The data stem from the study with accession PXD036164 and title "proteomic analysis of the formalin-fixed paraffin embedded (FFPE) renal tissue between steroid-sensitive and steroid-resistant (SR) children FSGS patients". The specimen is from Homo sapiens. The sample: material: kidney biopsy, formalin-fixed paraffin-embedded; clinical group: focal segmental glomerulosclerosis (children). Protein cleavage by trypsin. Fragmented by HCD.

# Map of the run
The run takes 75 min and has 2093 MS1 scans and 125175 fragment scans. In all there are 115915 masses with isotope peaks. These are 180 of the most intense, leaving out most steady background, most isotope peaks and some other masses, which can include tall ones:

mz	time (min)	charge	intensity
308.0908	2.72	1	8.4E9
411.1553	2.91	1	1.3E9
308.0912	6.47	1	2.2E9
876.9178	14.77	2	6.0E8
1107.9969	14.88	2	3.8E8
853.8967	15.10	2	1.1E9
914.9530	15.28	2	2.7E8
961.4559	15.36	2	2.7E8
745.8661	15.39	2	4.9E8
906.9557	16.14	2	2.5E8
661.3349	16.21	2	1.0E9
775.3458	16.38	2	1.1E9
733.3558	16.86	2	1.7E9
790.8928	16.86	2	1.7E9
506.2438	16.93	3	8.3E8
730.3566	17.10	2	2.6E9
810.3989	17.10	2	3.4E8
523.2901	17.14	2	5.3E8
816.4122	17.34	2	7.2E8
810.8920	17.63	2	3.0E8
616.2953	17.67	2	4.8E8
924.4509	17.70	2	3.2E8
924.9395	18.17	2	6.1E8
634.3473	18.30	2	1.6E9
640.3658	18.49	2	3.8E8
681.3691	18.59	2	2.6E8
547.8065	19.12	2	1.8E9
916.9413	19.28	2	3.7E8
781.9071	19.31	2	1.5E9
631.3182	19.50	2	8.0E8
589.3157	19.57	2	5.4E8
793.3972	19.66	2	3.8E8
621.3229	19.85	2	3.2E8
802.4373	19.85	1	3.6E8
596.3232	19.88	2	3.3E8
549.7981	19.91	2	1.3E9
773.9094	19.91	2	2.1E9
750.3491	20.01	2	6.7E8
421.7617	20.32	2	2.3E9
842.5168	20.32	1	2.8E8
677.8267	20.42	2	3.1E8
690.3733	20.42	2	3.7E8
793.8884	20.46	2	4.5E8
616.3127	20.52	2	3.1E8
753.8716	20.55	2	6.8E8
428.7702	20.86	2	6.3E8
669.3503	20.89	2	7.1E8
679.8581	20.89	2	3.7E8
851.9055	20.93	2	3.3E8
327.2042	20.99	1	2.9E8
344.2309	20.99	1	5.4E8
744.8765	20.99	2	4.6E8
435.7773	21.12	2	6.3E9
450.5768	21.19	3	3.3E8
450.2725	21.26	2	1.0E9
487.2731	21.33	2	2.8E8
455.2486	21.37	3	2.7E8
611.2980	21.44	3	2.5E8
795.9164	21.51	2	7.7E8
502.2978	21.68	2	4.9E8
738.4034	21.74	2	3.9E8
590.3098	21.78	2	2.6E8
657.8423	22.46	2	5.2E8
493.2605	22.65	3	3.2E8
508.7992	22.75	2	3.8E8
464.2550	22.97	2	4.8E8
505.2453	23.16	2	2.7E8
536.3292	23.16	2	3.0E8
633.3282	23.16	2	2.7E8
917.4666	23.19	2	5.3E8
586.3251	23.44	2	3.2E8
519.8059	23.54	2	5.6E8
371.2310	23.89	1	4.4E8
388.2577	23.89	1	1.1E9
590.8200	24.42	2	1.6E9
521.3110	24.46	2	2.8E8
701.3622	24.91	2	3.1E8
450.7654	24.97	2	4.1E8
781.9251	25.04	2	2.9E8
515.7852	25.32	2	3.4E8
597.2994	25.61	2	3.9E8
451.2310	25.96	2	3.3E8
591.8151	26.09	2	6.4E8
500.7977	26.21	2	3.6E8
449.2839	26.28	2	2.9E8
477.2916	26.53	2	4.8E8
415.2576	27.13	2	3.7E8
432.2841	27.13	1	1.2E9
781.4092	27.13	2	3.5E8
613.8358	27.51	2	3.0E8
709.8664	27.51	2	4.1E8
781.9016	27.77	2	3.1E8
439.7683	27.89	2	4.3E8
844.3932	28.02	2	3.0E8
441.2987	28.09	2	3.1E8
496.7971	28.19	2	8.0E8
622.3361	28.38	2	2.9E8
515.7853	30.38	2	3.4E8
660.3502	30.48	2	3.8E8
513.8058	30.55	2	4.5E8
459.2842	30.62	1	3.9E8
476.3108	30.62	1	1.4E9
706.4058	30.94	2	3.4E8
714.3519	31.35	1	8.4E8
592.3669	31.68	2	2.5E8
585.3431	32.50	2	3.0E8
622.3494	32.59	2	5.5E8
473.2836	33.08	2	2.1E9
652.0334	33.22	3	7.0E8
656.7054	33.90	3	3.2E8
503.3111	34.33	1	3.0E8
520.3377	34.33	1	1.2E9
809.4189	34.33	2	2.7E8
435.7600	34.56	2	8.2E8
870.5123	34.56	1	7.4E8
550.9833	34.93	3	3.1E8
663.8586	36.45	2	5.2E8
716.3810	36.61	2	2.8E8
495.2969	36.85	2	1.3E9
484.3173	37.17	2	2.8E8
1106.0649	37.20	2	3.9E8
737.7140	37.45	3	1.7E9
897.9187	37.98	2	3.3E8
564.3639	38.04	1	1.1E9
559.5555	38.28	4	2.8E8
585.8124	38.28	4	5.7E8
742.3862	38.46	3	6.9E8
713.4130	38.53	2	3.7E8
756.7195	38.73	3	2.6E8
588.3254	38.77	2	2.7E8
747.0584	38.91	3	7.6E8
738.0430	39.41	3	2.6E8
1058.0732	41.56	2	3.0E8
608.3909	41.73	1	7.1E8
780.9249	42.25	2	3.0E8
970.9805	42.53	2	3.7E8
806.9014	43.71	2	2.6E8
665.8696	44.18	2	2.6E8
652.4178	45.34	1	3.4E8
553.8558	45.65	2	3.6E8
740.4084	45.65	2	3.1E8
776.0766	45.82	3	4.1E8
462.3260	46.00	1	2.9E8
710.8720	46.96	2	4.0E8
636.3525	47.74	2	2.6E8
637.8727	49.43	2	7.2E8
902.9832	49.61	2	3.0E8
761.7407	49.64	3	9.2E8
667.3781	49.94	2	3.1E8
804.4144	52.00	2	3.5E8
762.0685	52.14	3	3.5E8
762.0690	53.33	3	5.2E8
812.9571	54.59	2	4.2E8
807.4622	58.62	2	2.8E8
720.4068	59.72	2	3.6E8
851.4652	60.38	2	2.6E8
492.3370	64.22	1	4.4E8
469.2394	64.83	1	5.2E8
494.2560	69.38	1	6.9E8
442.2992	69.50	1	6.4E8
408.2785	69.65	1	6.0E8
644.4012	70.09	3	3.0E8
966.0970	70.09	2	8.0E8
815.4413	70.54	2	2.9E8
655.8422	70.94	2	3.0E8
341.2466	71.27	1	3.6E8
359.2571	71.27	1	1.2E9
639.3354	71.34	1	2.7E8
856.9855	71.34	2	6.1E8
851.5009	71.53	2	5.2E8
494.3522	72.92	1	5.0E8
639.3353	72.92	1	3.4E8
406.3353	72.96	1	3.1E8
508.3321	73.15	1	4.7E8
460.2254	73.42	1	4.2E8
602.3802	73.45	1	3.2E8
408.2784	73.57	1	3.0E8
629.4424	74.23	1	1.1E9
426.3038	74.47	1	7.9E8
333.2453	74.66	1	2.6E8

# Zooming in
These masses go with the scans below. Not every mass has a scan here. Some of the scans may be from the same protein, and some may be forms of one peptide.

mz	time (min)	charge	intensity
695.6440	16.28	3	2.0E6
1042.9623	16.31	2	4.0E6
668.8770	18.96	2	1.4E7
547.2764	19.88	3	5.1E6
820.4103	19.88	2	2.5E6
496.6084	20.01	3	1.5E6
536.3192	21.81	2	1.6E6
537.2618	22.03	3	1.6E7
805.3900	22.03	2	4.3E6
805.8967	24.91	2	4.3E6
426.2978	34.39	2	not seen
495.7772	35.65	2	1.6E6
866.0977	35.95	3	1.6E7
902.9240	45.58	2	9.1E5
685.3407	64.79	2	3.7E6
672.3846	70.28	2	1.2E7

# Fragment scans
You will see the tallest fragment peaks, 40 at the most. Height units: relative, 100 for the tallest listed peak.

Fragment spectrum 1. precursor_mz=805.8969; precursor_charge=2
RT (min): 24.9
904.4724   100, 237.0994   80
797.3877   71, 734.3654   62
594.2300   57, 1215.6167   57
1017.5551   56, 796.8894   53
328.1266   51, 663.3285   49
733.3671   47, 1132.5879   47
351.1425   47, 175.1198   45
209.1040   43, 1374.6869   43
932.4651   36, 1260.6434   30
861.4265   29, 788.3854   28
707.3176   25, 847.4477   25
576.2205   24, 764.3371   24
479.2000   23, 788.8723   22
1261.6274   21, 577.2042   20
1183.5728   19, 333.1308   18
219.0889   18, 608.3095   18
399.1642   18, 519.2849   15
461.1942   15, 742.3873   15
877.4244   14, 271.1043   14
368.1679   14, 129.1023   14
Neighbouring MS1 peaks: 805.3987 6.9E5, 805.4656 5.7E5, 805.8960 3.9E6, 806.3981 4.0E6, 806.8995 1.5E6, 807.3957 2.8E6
Labelled peaks:
y1: 175.1198
a2: 209.1040
b2-H2O: 219.0889
b2: 237.0994
b3-H2O: 333.1308
b3: 351.1425
b4-H2O: 461.1942
b4: 479.2000
b5-H2O: 576.2205
b5-NH3: 577.2042
b5: 594.2300
y6: 663.3285
b6: 707.3176
y7: 734.3654
b7: 764.3371
p-H2O++: 796.8894
p-NH3++: 797.3877
y8: 847.4477
b8: 877.4244
y9: 904.4724
y10: 1017.5551
y11: 1132.5879
y12: 1260.6434
y13: 1374.6869
Match: [Formyl]-AHNQDLGLAGSC[Carbamidomethyl]LAR (confidence 85%); else other (confidence 15%)
Protein: Collagen alpha-2(IV) chain (COL4A2, P08572)

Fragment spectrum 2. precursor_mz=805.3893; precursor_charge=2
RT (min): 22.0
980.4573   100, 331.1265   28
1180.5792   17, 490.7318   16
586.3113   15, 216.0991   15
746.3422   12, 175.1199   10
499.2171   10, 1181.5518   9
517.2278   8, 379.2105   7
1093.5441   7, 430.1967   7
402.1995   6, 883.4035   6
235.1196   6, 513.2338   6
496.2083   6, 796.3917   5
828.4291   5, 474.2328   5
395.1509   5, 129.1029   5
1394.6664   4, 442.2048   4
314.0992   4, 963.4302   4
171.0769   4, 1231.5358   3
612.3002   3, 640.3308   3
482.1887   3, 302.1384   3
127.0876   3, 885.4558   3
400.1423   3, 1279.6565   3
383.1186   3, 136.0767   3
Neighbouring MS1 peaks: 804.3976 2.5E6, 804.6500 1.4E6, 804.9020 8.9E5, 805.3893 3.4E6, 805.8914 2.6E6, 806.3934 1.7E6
Labelled peaks:
y1: 175.1199
b2: 216.0991
int. PH: 235.1196
int. DVS: 302.1384
b3-NH3: 314.0992
b3: 331.1265
int. PHC[Carbamidomethyl]: 395.1509
a4: 402.1995
b4: 430.1967
y7++: 442.2048
y8++: 490.7318
b5-H2O: 499.2171
b5: 517.2278
y5: 586.3113
b6-H2O: 612.3002
y11++: 640.3308
y6: 746.3422
y7: 883.4035
y8-NH3: 963.4302
y8: 980.4573
y9: 1093.5441
y10: 1180.5792
y11: 1279.6565
y12: 1394.6664
Match: SQDVSIPHC[Carbamidomethyl]PAGWR (confidence 99%)
Protein: Collagen alpha-2(IV) chain (COL4A2, P08572)

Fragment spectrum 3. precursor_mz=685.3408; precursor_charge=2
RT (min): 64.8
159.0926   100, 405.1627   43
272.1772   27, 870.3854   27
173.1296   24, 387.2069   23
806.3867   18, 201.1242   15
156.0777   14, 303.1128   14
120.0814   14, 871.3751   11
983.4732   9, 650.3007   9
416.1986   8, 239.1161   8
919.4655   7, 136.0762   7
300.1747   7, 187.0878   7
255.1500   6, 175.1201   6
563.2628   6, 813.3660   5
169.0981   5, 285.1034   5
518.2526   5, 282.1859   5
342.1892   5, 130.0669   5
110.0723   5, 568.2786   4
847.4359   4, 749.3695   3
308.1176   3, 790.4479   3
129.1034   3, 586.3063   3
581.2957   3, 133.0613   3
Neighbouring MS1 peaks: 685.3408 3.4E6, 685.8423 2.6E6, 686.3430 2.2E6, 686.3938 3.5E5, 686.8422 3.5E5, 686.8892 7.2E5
Labelled peaks:
immonium H: 110.0723
immonium F: 120.0814
immonium Y: 136.0762
y1: 156.0777
immonium W: 159.0926
a2: 173.1296
b2: 201.1242
y2-CH4SO: 239.1161
int. LW-CO: 272.1772
y2-H2O: 285.1034
int. LW: 300.1747
y2: 303.1128
b3: 387.2069
y3: 416.1986
y4: 563.2628
y5-CH4SO: 586.3063
y5: 650.3007
y6-CH4SO: 749.3695
y7-CH4SO: 806.3867
y6: 813.3660
y7: 870.3854
y8: 983.4732
Match: SLWIGYSFLM[Oxidation]H (confidence 99%)
Protein: Collagen alpha-2(IV) chain (COL4A2, P08572) (or a close relative)

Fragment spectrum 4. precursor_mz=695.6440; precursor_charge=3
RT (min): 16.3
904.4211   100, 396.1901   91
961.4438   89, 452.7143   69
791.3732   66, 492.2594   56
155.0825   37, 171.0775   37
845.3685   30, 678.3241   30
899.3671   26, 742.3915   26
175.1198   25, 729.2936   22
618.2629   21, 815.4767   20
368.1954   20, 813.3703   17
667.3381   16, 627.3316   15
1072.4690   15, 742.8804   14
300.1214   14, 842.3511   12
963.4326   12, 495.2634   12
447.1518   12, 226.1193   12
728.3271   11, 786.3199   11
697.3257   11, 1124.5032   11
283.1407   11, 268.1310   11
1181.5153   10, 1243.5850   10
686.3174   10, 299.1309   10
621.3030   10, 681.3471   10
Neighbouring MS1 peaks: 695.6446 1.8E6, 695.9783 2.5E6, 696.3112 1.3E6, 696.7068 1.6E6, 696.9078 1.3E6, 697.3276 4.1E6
Labelled peaks:
b2: 155.0825
int. P[Oxidation]G: 171.0775
y1: 175.1198
int. PQ: 226.1193
b3: 268.1310
int. GPQ: 283.1407
int. P[Oxidation]GE: 300.1214
a5: 368.1954
b5: 396.1901
y8++: 452.7143
y4: 492.2594
y5: 621.3030
y6: 678.3241
y7: 791.3732
y16-CH4SO++: 813.3703
y16++: 845.3685
b10: 899.3671
y8: 904.4211
y9: 961.4438
y10-NH3: 1072.4690
y12: 1243.5850
Match: GPP[Oxidation]GAP[Oxidation]GEM[Oxidation]GPQGP[Oxidation]P[Oxidation]GEP[Oxidation]GFR (confidence 65%); else other (confidence 35%)
Protein: Collagen alpha-2(IV) chain (COL4A2, P08572), if the peptide is right

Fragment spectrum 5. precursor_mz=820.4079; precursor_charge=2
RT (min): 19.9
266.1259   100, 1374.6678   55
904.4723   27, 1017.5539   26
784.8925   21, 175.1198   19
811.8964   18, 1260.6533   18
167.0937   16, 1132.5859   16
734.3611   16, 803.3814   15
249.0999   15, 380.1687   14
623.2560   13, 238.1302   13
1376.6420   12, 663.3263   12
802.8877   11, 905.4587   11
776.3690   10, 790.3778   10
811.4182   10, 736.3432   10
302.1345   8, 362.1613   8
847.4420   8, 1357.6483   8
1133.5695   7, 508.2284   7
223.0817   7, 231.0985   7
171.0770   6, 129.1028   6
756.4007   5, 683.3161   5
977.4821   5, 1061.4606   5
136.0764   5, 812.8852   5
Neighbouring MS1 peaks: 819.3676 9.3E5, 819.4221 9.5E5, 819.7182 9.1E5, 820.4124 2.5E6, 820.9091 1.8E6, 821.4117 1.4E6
Compared with scan 1, the neutral mass is about 29.02 Da heavier. Recurring here: scan 1's y1, y6, y7, y8, y9, y10, y11 and y12. Moved by the same mass: that scan's b2 to 266.1259, b3 to 380.1687, b4 to 508.2284, b5 to 623.2560, b6 to 736.3432.
Labelled peaks:
y1: 175.1198
a2: 238.1302
b2: 266.1259
b3-H2O: 362.1613
b3: 380.1687
b4: 508.2284
b5: 623.2560
y6: 663.3263
y7: 734.3611
b6: 736.3432
y14-NH3++: 776.3690
y14++: 784.8925
p-NH3++: 811.8964
y8: 847.4420
y9: 904.4723
b9: 977.4821
y10: 1017.5539
y11: 1132.5859
y12: 1260.6533
y13-NH3: 1357.6483
b13-H2O: 1376.6420
Match: AH[Carbamidomethyl]NQDLGLAGSC[Carbamidomethyl]LAR (confidence 70%); else other (confidence 30%)
Protein: Collagen alpha-2(IV) chain (COL4A2, P08572), if the peptide is right

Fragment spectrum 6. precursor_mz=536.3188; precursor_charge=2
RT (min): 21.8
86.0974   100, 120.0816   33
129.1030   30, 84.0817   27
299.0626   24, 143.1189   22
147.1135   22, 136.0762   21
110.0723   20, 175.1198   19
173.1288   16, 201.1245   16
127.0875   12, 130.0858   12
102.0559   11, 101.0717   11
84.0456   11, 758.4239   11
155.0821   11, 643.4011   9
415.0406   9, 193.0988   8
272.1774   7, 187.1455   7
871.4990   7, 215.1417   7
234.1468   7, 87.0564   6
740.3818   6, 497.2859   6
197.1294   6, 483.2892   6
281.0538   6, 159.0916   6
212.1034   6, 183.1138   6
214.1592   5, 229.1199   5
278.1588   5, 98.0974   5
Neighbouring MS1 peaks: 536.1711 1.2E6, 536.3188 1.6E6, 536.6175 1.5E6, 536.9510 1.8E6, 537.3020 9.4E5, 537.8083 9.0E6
Labelled peaks:
immonium K-NH3: 84.0817
immonium L/I: 86.0974
y1-H2O: 129.1030
y1-NH3: 130.0858
y1: 147.1135
immonium W: 159.0916
a2: 173.1288
b2-H2O: 183.1138
b2: 201.1245
int. WAK[Methyl]P: 497.2859
y5: 643.4011
y6: 758.4239
Match: VTLDWAK[Methyl]PK (confidence 85%); else other (confidence 15%)
Protein: Nucleolin (NCL, P19338)

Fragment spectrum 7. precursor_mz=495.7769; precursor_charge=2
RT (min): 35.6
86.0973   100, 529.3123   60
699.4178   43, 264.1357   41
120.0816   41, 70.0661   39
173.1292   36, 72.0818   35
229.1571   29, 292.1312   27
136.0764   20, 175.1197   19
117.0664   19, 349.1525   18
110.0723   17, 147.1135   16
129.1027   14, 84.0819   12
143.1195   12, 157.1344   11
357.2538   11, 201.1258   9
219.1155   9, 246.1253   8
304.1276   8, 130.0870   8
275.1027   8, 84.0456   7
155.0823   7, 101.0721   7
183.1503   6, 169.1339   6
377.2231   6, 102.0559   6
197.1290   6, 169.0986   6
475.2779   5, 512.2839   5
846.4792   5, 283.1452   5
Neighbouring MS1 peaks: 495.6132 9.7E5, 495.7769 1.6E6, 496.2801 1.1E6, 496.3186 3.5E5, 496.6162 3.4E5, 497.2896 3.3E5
Labelled peaks:
immonium P: 70.0661
immonium L/I: 86.0973
immonium F: 120.0816
int. PG: 155.0823
int. LS-CO: 173.1292
y1: 175.1197
int. LS: 201.1258
a3: 264.1357
b3: 292.1312
b4: 349.1525
y5-NH3: 512.2839
y5: 529.3123
y7: 699.4178
Match: SFGGILSPGR (confidence 35%); else other (confidence 65%)
Protein: Contactin-associated protein-like 3B (CNTNAP3B, Q96NU0), if the peptide is right

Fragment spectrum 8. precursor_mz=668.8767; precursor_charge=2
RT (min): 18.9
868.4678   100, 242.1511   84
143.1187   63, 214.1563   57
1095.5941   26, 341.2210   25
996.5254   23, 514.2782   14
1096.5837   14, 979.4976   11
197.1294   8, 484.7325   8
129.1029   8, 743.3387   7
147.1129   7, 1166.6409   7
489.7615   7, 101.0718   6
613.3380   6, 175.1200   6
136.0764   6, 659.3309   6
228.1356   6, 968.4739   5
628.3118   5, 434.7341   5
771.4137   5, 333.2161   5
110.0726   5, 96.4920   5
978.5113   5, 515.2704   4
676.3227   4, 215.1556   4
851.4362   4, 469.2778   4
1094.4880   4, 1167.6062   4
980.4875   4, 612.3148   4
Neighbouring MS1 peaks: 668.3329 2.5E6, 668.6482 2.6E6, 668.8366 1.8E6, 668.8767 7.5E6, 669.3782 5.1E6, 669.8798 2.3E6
Labelled peaks:
immonium Q: 101.0718
a1: 143.1187
y1: 175.1200
a2: 214.1563
int. VQ: 228.1356
b2: 242.1511
b3: 341.2210
y9++: 434.7341
b4: 469.2778
y10-H2O++: 489.7615
y5: 514.2782
y6: 613.3380
y8: 771.4137
y9-NH3: 851.4362
y9: 868.4678
y10-H2O: 978.5113
y10-NH3: 979.4976
y10: 996.5254
y11: 1095.5941
y12: 1166.6409
Match: [Carbamidomethyl]-IAVQPGTVGPQGR (confidence 80%); else other (confidence 20%)
Protein: Collagen alpha-2(IV) chain (COL4A2, P08572), if the peptide is right

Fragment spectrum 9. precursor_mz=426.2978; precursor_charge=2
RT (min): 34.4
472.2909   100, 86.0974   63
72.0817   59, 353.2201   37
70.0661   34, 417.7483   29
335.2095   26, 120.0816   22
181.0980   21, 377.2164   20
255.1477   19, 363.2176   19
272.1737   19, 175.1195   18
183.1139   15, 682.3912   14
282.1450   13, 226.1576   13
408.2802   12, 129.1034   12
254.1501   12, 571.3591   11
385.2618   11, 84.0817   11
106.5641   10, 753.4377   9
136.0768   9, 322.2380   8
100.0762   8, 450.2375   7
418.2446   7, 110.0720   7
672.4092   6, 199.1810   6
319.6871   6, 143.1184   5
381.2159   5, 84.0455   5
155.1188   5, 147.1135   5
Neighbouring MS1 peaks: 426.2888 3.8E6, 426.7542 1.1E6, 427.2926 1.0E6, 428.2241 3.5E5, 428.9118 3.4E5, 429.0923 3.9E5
Labelled peaks: nothing assigned
Match: none found

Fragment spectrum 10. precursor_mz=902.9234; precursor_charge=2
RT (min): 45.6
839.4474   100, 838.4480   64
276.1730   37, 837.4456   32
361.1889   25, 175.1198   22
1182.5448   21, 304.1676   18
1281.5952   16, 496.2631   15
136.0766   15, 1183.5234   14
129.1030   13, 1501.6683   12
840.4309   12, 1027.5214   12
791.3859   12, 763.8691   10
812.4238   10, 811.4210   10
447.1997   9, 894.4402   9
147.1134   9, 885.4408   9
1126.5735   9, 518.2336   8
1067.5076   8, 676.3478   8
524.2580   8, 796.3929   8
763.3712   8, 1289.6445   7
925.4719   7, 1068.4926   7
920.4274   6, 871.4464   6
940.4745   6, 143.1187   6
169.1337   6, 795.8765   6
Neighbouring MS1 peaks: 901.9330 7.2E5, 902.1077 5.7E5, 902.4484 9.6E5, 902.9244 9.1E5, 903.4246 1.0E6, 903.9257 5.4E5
Labelled peaks:
a1: 129.1030
immonium Y: 136.0766
y1: 147.1134
a2: 276.1730
b2: 304.1676
b3: 361.1889
b4: 524.2580
y7: 791.3859
y8: 920.4274
y9: 1067.5076
y11: 1281.5952
y13: 1501.6683
Match: K[Formyl]FGYVDFESAEDLEK (confidence 90%)
Protein: Nucleolin (NCL, P19338)

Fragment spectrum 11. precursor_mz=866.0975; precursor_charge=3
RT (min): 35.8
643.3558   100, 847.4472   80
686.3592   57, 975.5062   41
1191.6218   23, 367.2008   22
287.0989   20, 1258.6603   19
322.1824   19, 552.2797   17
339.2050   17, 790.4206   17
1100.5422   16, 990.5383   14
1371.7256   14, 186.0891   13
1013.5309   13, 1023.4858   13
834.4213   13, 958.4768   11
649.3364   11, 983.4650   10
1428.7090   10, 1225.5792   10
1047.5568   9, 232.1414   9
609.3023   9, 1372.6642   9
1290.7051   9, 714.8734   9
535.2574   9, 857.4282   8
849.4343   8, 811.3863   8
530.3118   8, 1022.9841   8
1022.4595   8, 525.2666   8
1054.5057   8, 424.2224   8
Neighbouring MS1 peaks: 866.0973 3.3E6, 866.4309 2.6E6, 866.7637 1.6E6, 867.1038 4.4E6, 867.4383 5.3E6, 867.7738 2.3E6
Labelled peaks:
b2: 186.0891
y2: 232.1414
y6++: 322.1824
int. P[Oxidation]GPV: 367.2008
y8++: 424.2224
int. P[Oxidation]P[Oxidation]GLQ: 525.2666
y5: 530.3118
b6-NH3: 535.2574
b6: 552.2797
b7: 609.3023
y6: 643.3558
y13++: 686.3592
y14++: 714.8734
y7: 790.4206
b9: 834.4213
y8: 847.4472
y9-NH3: 958.4768
y9: 975.5062
y20++: 1022.9841
y20++ isotope: 1023.4858
b11: 1054.5057
b13: 1225.5792
y12: 1258.6603
y13: 1371.7256
y14: 1428.7090
Match: GQP[Oxidation]GPVGPQGYNGP[Oxidation]P[Oxidation]GLQGFP[Oxidation]GLQGR (confidence 65%); else other (confidence 35%)
Protein: Collagen alpha-2(IV) chain (COL4A2, P08572), if the peptide is right

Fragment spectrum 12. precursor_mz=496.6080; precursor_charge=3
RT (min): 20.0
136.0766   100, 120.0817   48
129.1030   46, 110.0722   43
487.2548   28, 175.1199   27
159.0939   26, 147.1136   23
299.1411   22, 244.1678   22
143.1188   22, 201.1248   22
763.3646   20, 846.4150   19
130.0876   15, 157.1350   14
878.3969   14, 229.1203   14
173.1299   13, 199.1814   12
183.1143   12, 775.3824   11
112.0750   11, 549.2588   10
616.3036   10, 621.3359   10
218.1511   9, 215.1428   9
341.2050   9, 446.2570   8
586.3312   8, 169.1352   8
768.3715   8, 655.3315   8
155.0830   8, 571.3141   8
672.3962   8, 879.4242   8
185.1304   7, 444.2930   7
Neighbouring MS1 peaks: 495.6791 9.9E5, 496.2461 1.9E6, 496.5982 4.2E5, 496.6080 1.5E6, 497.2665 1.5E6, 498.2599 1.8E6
Labelled peaks:
b2++: 143.1188
immonium W: 159.0939
y1: 175.1199
y7: 775.3824
y8: 846.4150
Match: KK[Dimethyl]NWGADVVAESR (confidence 25%); else DIFRQLEVSQPR (confidence 10%); else K[Dimethyl]KNWGADVVAESR (confidence 5%); else other (confidence 60%)
Protein: Dynein regulatory complex protein 12 (DRC12, Q494R4), if the peptide is right

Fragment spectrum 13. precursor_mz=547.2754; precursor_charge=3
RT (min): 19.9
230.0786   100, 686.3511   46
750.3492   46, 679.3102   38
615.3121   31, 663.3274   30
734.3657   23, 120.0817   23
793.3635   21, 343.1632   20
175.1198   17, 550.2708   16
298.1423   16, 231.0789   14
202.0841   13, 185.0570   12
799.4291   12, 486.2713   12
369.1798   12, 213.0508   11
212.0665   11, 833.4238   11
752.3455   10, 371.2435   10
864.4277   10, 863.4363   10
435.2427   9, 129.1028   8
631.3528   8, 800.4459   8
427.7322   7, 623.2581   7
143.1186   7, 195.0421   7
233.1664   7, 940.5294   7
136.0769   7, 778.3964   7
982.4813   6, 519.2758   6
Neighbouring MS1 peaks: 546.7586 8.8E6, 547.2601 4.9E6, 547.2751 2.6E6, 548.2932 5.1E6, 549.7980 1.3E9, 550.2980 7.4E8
Labelled peaks:
y1: 175.1198
y4: 519.2758
b5: 623.2581
y6: 663.3274
y7: 734.3657
b7: 793.3635
Match: [Carbamidomethyl]-AHNQDLGLAGSC[Carbamidomethyl]LAR (confidence 20%); else AH[Carbamidomethyl]NQDLGLAGSC[Carbamidomethyl]LAR (confidence 15%); else other (confidence 65%)
The site of the modification is ambiguous.
Protein: Collagen alpha-2(IV) chain (COL4A2, P08572), if the peptide is right

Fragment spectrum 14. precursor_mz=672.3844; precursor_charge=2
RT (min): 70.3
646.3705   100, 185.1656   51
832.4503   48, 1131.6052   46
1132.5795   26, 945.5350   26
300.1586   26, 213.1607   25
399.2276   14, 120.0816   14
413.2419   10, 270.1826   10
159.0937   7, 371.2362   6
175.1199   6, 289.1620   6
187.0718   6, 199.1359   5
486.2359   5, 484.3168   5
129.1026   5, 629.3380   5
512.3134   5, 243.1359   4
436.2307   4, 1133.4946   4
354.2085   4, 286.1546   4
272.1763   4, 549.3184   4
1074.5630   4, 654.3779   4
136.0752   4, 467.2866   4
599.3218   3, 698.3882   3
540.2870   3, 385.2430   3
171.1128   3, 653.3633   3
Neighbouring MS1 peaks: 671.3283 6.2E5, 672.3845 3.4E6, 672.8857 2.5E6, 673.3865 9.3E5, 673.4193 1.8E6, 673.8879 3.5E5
Labelled peaks:
immonium F: 120.0816
immonium W: 159.0937
int. LG: 171.1128
y1: 175.1199
a2: 185.1656
int. GE: 187.0718
b2: 213.1607
int. EL: 243.1359
b3: 270.1826
y3: 289.1620
int. LGE: 300.1586
b4: 399.2276
int. LGEL: 413.2419
y4: 436.2307
a5: 484.3168
int. GELW: 486.2359
b5: 512.3134
y5: 549.3184
y6-NH3: 629.3380
y6: 646.3705
b6: 698.3882
y7: 832.4503
y8: 945.5350
y9: 1074.5630
y10: 1131.6052
Match: VLGELWPLFGGR (confidence 99%)
Protein: ATP-binding cassette sub-family D member 3 (ABCD3, P28288)

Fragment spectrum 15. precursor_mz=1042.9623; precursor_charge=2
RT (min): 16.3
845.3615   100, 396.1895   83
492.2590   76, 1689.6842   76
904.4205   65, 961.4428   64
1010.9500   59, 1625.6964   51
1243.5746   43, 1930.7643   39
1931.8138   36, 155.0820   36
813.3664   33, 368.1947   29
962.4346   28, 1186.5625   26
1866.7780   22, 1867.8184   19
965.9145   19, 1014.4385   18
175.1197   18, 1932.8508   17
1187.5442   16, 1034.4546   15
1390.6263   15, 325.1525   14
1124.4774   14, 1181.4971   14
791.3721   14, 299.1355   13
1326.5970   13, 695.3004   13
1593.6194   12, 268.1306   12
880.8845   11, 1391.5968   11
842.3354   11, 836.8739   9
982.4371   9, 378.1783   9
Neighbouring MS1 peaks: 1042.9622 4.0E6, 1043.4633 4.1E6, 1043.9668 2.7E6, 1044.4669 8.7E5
Labelled peaks:
b2: 155.0820
y1: 175.1197
b3: 268.1306
int. QGP[Oxidation]: 299.1355
b4: 325.1525
a5: 368.1947
b5-H2O: 378.1783
b5: 396.1895
y4: 492.2590
b8: 695.3004
y7: 791.3721
y16-CH4SO++: 813.3664
b9: 842.3354
y16++: 845.3615
y17++: 880.8845
y8: 904.4205
y9: 961.4428
y19++: 965.9145
y20++: 1014.4385
p-NH3++: 1034.4546
b12: 1124.4774
b13: 1181.4971
y11: 1186.5625
y12: 1243.5746
y13: 1390.6263
Match: GPP[Oxidation]GAP[Oxidation]GEM[Oxidation]GPQGP[Oxidation]P[Oxidation]GEP[Oxidation]GFR (confidence 75%); else other (confidence 25%)
Protein: Collagen alpha-2(IV) chain (COL4A2, P08572), if the peptide is right

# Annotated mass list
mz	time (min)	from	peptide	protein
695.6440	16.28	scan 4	GPP[Oxidation]GAP[Oxidation]GEM[Oxidation]GPQGP[Oxidation]P[Oxidation]GEP[Oxidation]GFR (uncertain)	COL4A2, if the peptide is right
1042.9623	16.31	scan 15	GPP[Oxidation]GAP[Oxidation]GEM[Oxidation]GPQGP[Oxidation]P[Oxidation]GEP[Oxidation]GFR (uncertain)	COL4A2, if the peptide is right
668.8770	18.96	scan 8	[Carbamidomethyl]-IAVQPGTVGPQGR (uncertain)	COL4A2, if the peptide is right
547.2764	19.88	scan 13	[Carbamidomethyl]-AHNQDLGLAGSC[Carbamidomethyl]LAR (only a guess)	COL4A2, if the peptide is right
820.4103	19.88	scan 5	AH[Carbamidomethyl]NQDLGLAGSC[Carbamidomethyl]LAR (uncertain)	COL4A2, if the peptide is right
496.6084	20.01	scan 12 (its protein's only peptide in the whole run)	KK[Dimethyl]NWGADVVAESR (only a guess)	DRC12, if the peptide is right (rests on one peptide)
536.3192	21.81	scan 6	VTLDWAK[Methyl]PK	NCL
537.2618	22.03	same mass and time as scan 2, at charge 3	SQDVSIPHC[Carbamidomethyl]PAGWR	COL4A2
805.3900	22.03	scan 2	SQDVSIPHC[Carbamidomethyl]PAGWR	COL4A2
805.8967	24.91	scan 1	[Formyl]-AHNQDLGLAGSC[Carbamidomethyl]LAR	COL4A2
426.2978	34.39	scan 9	unknown	-
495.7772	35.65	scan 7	SFGGILSPGR (only a guess)	CNTNAP3B, if the peptide is right
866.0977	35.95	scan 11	GQP[Oxidation]GPVGPQGYNGP[Oxidation]P[Oxidation]GLQGFP[Oxidation]GLQGR (uncertain)	COL4A2, if the peptide is right
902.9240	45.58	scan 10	K[Formyl]FGYVDFESAEDLEK	NCL
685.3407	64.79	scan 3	SLWIGYSFLM[Oxidation]H	COL4A2 (or a close relative)
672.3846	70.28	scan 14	VLGELWPLFGGR	ABCD3

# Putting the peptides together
- Scans 1, 2 and 3: 3 peptides of Collagen alpha-2(IV) chain (COL4A2, P08572). These scans cover residues 1526-1540 and 1604-1628 of its 1712 residues. 1 of the peptides could also come from a close relative. Scans 4, 5, 8, 11, 13 and 15 may belong here too.
- Scans 6 and 10: 2 peptides of Nucleolin (NCL, P19338). These scans cover residues 348-362 and 640-648 of its 710 residues.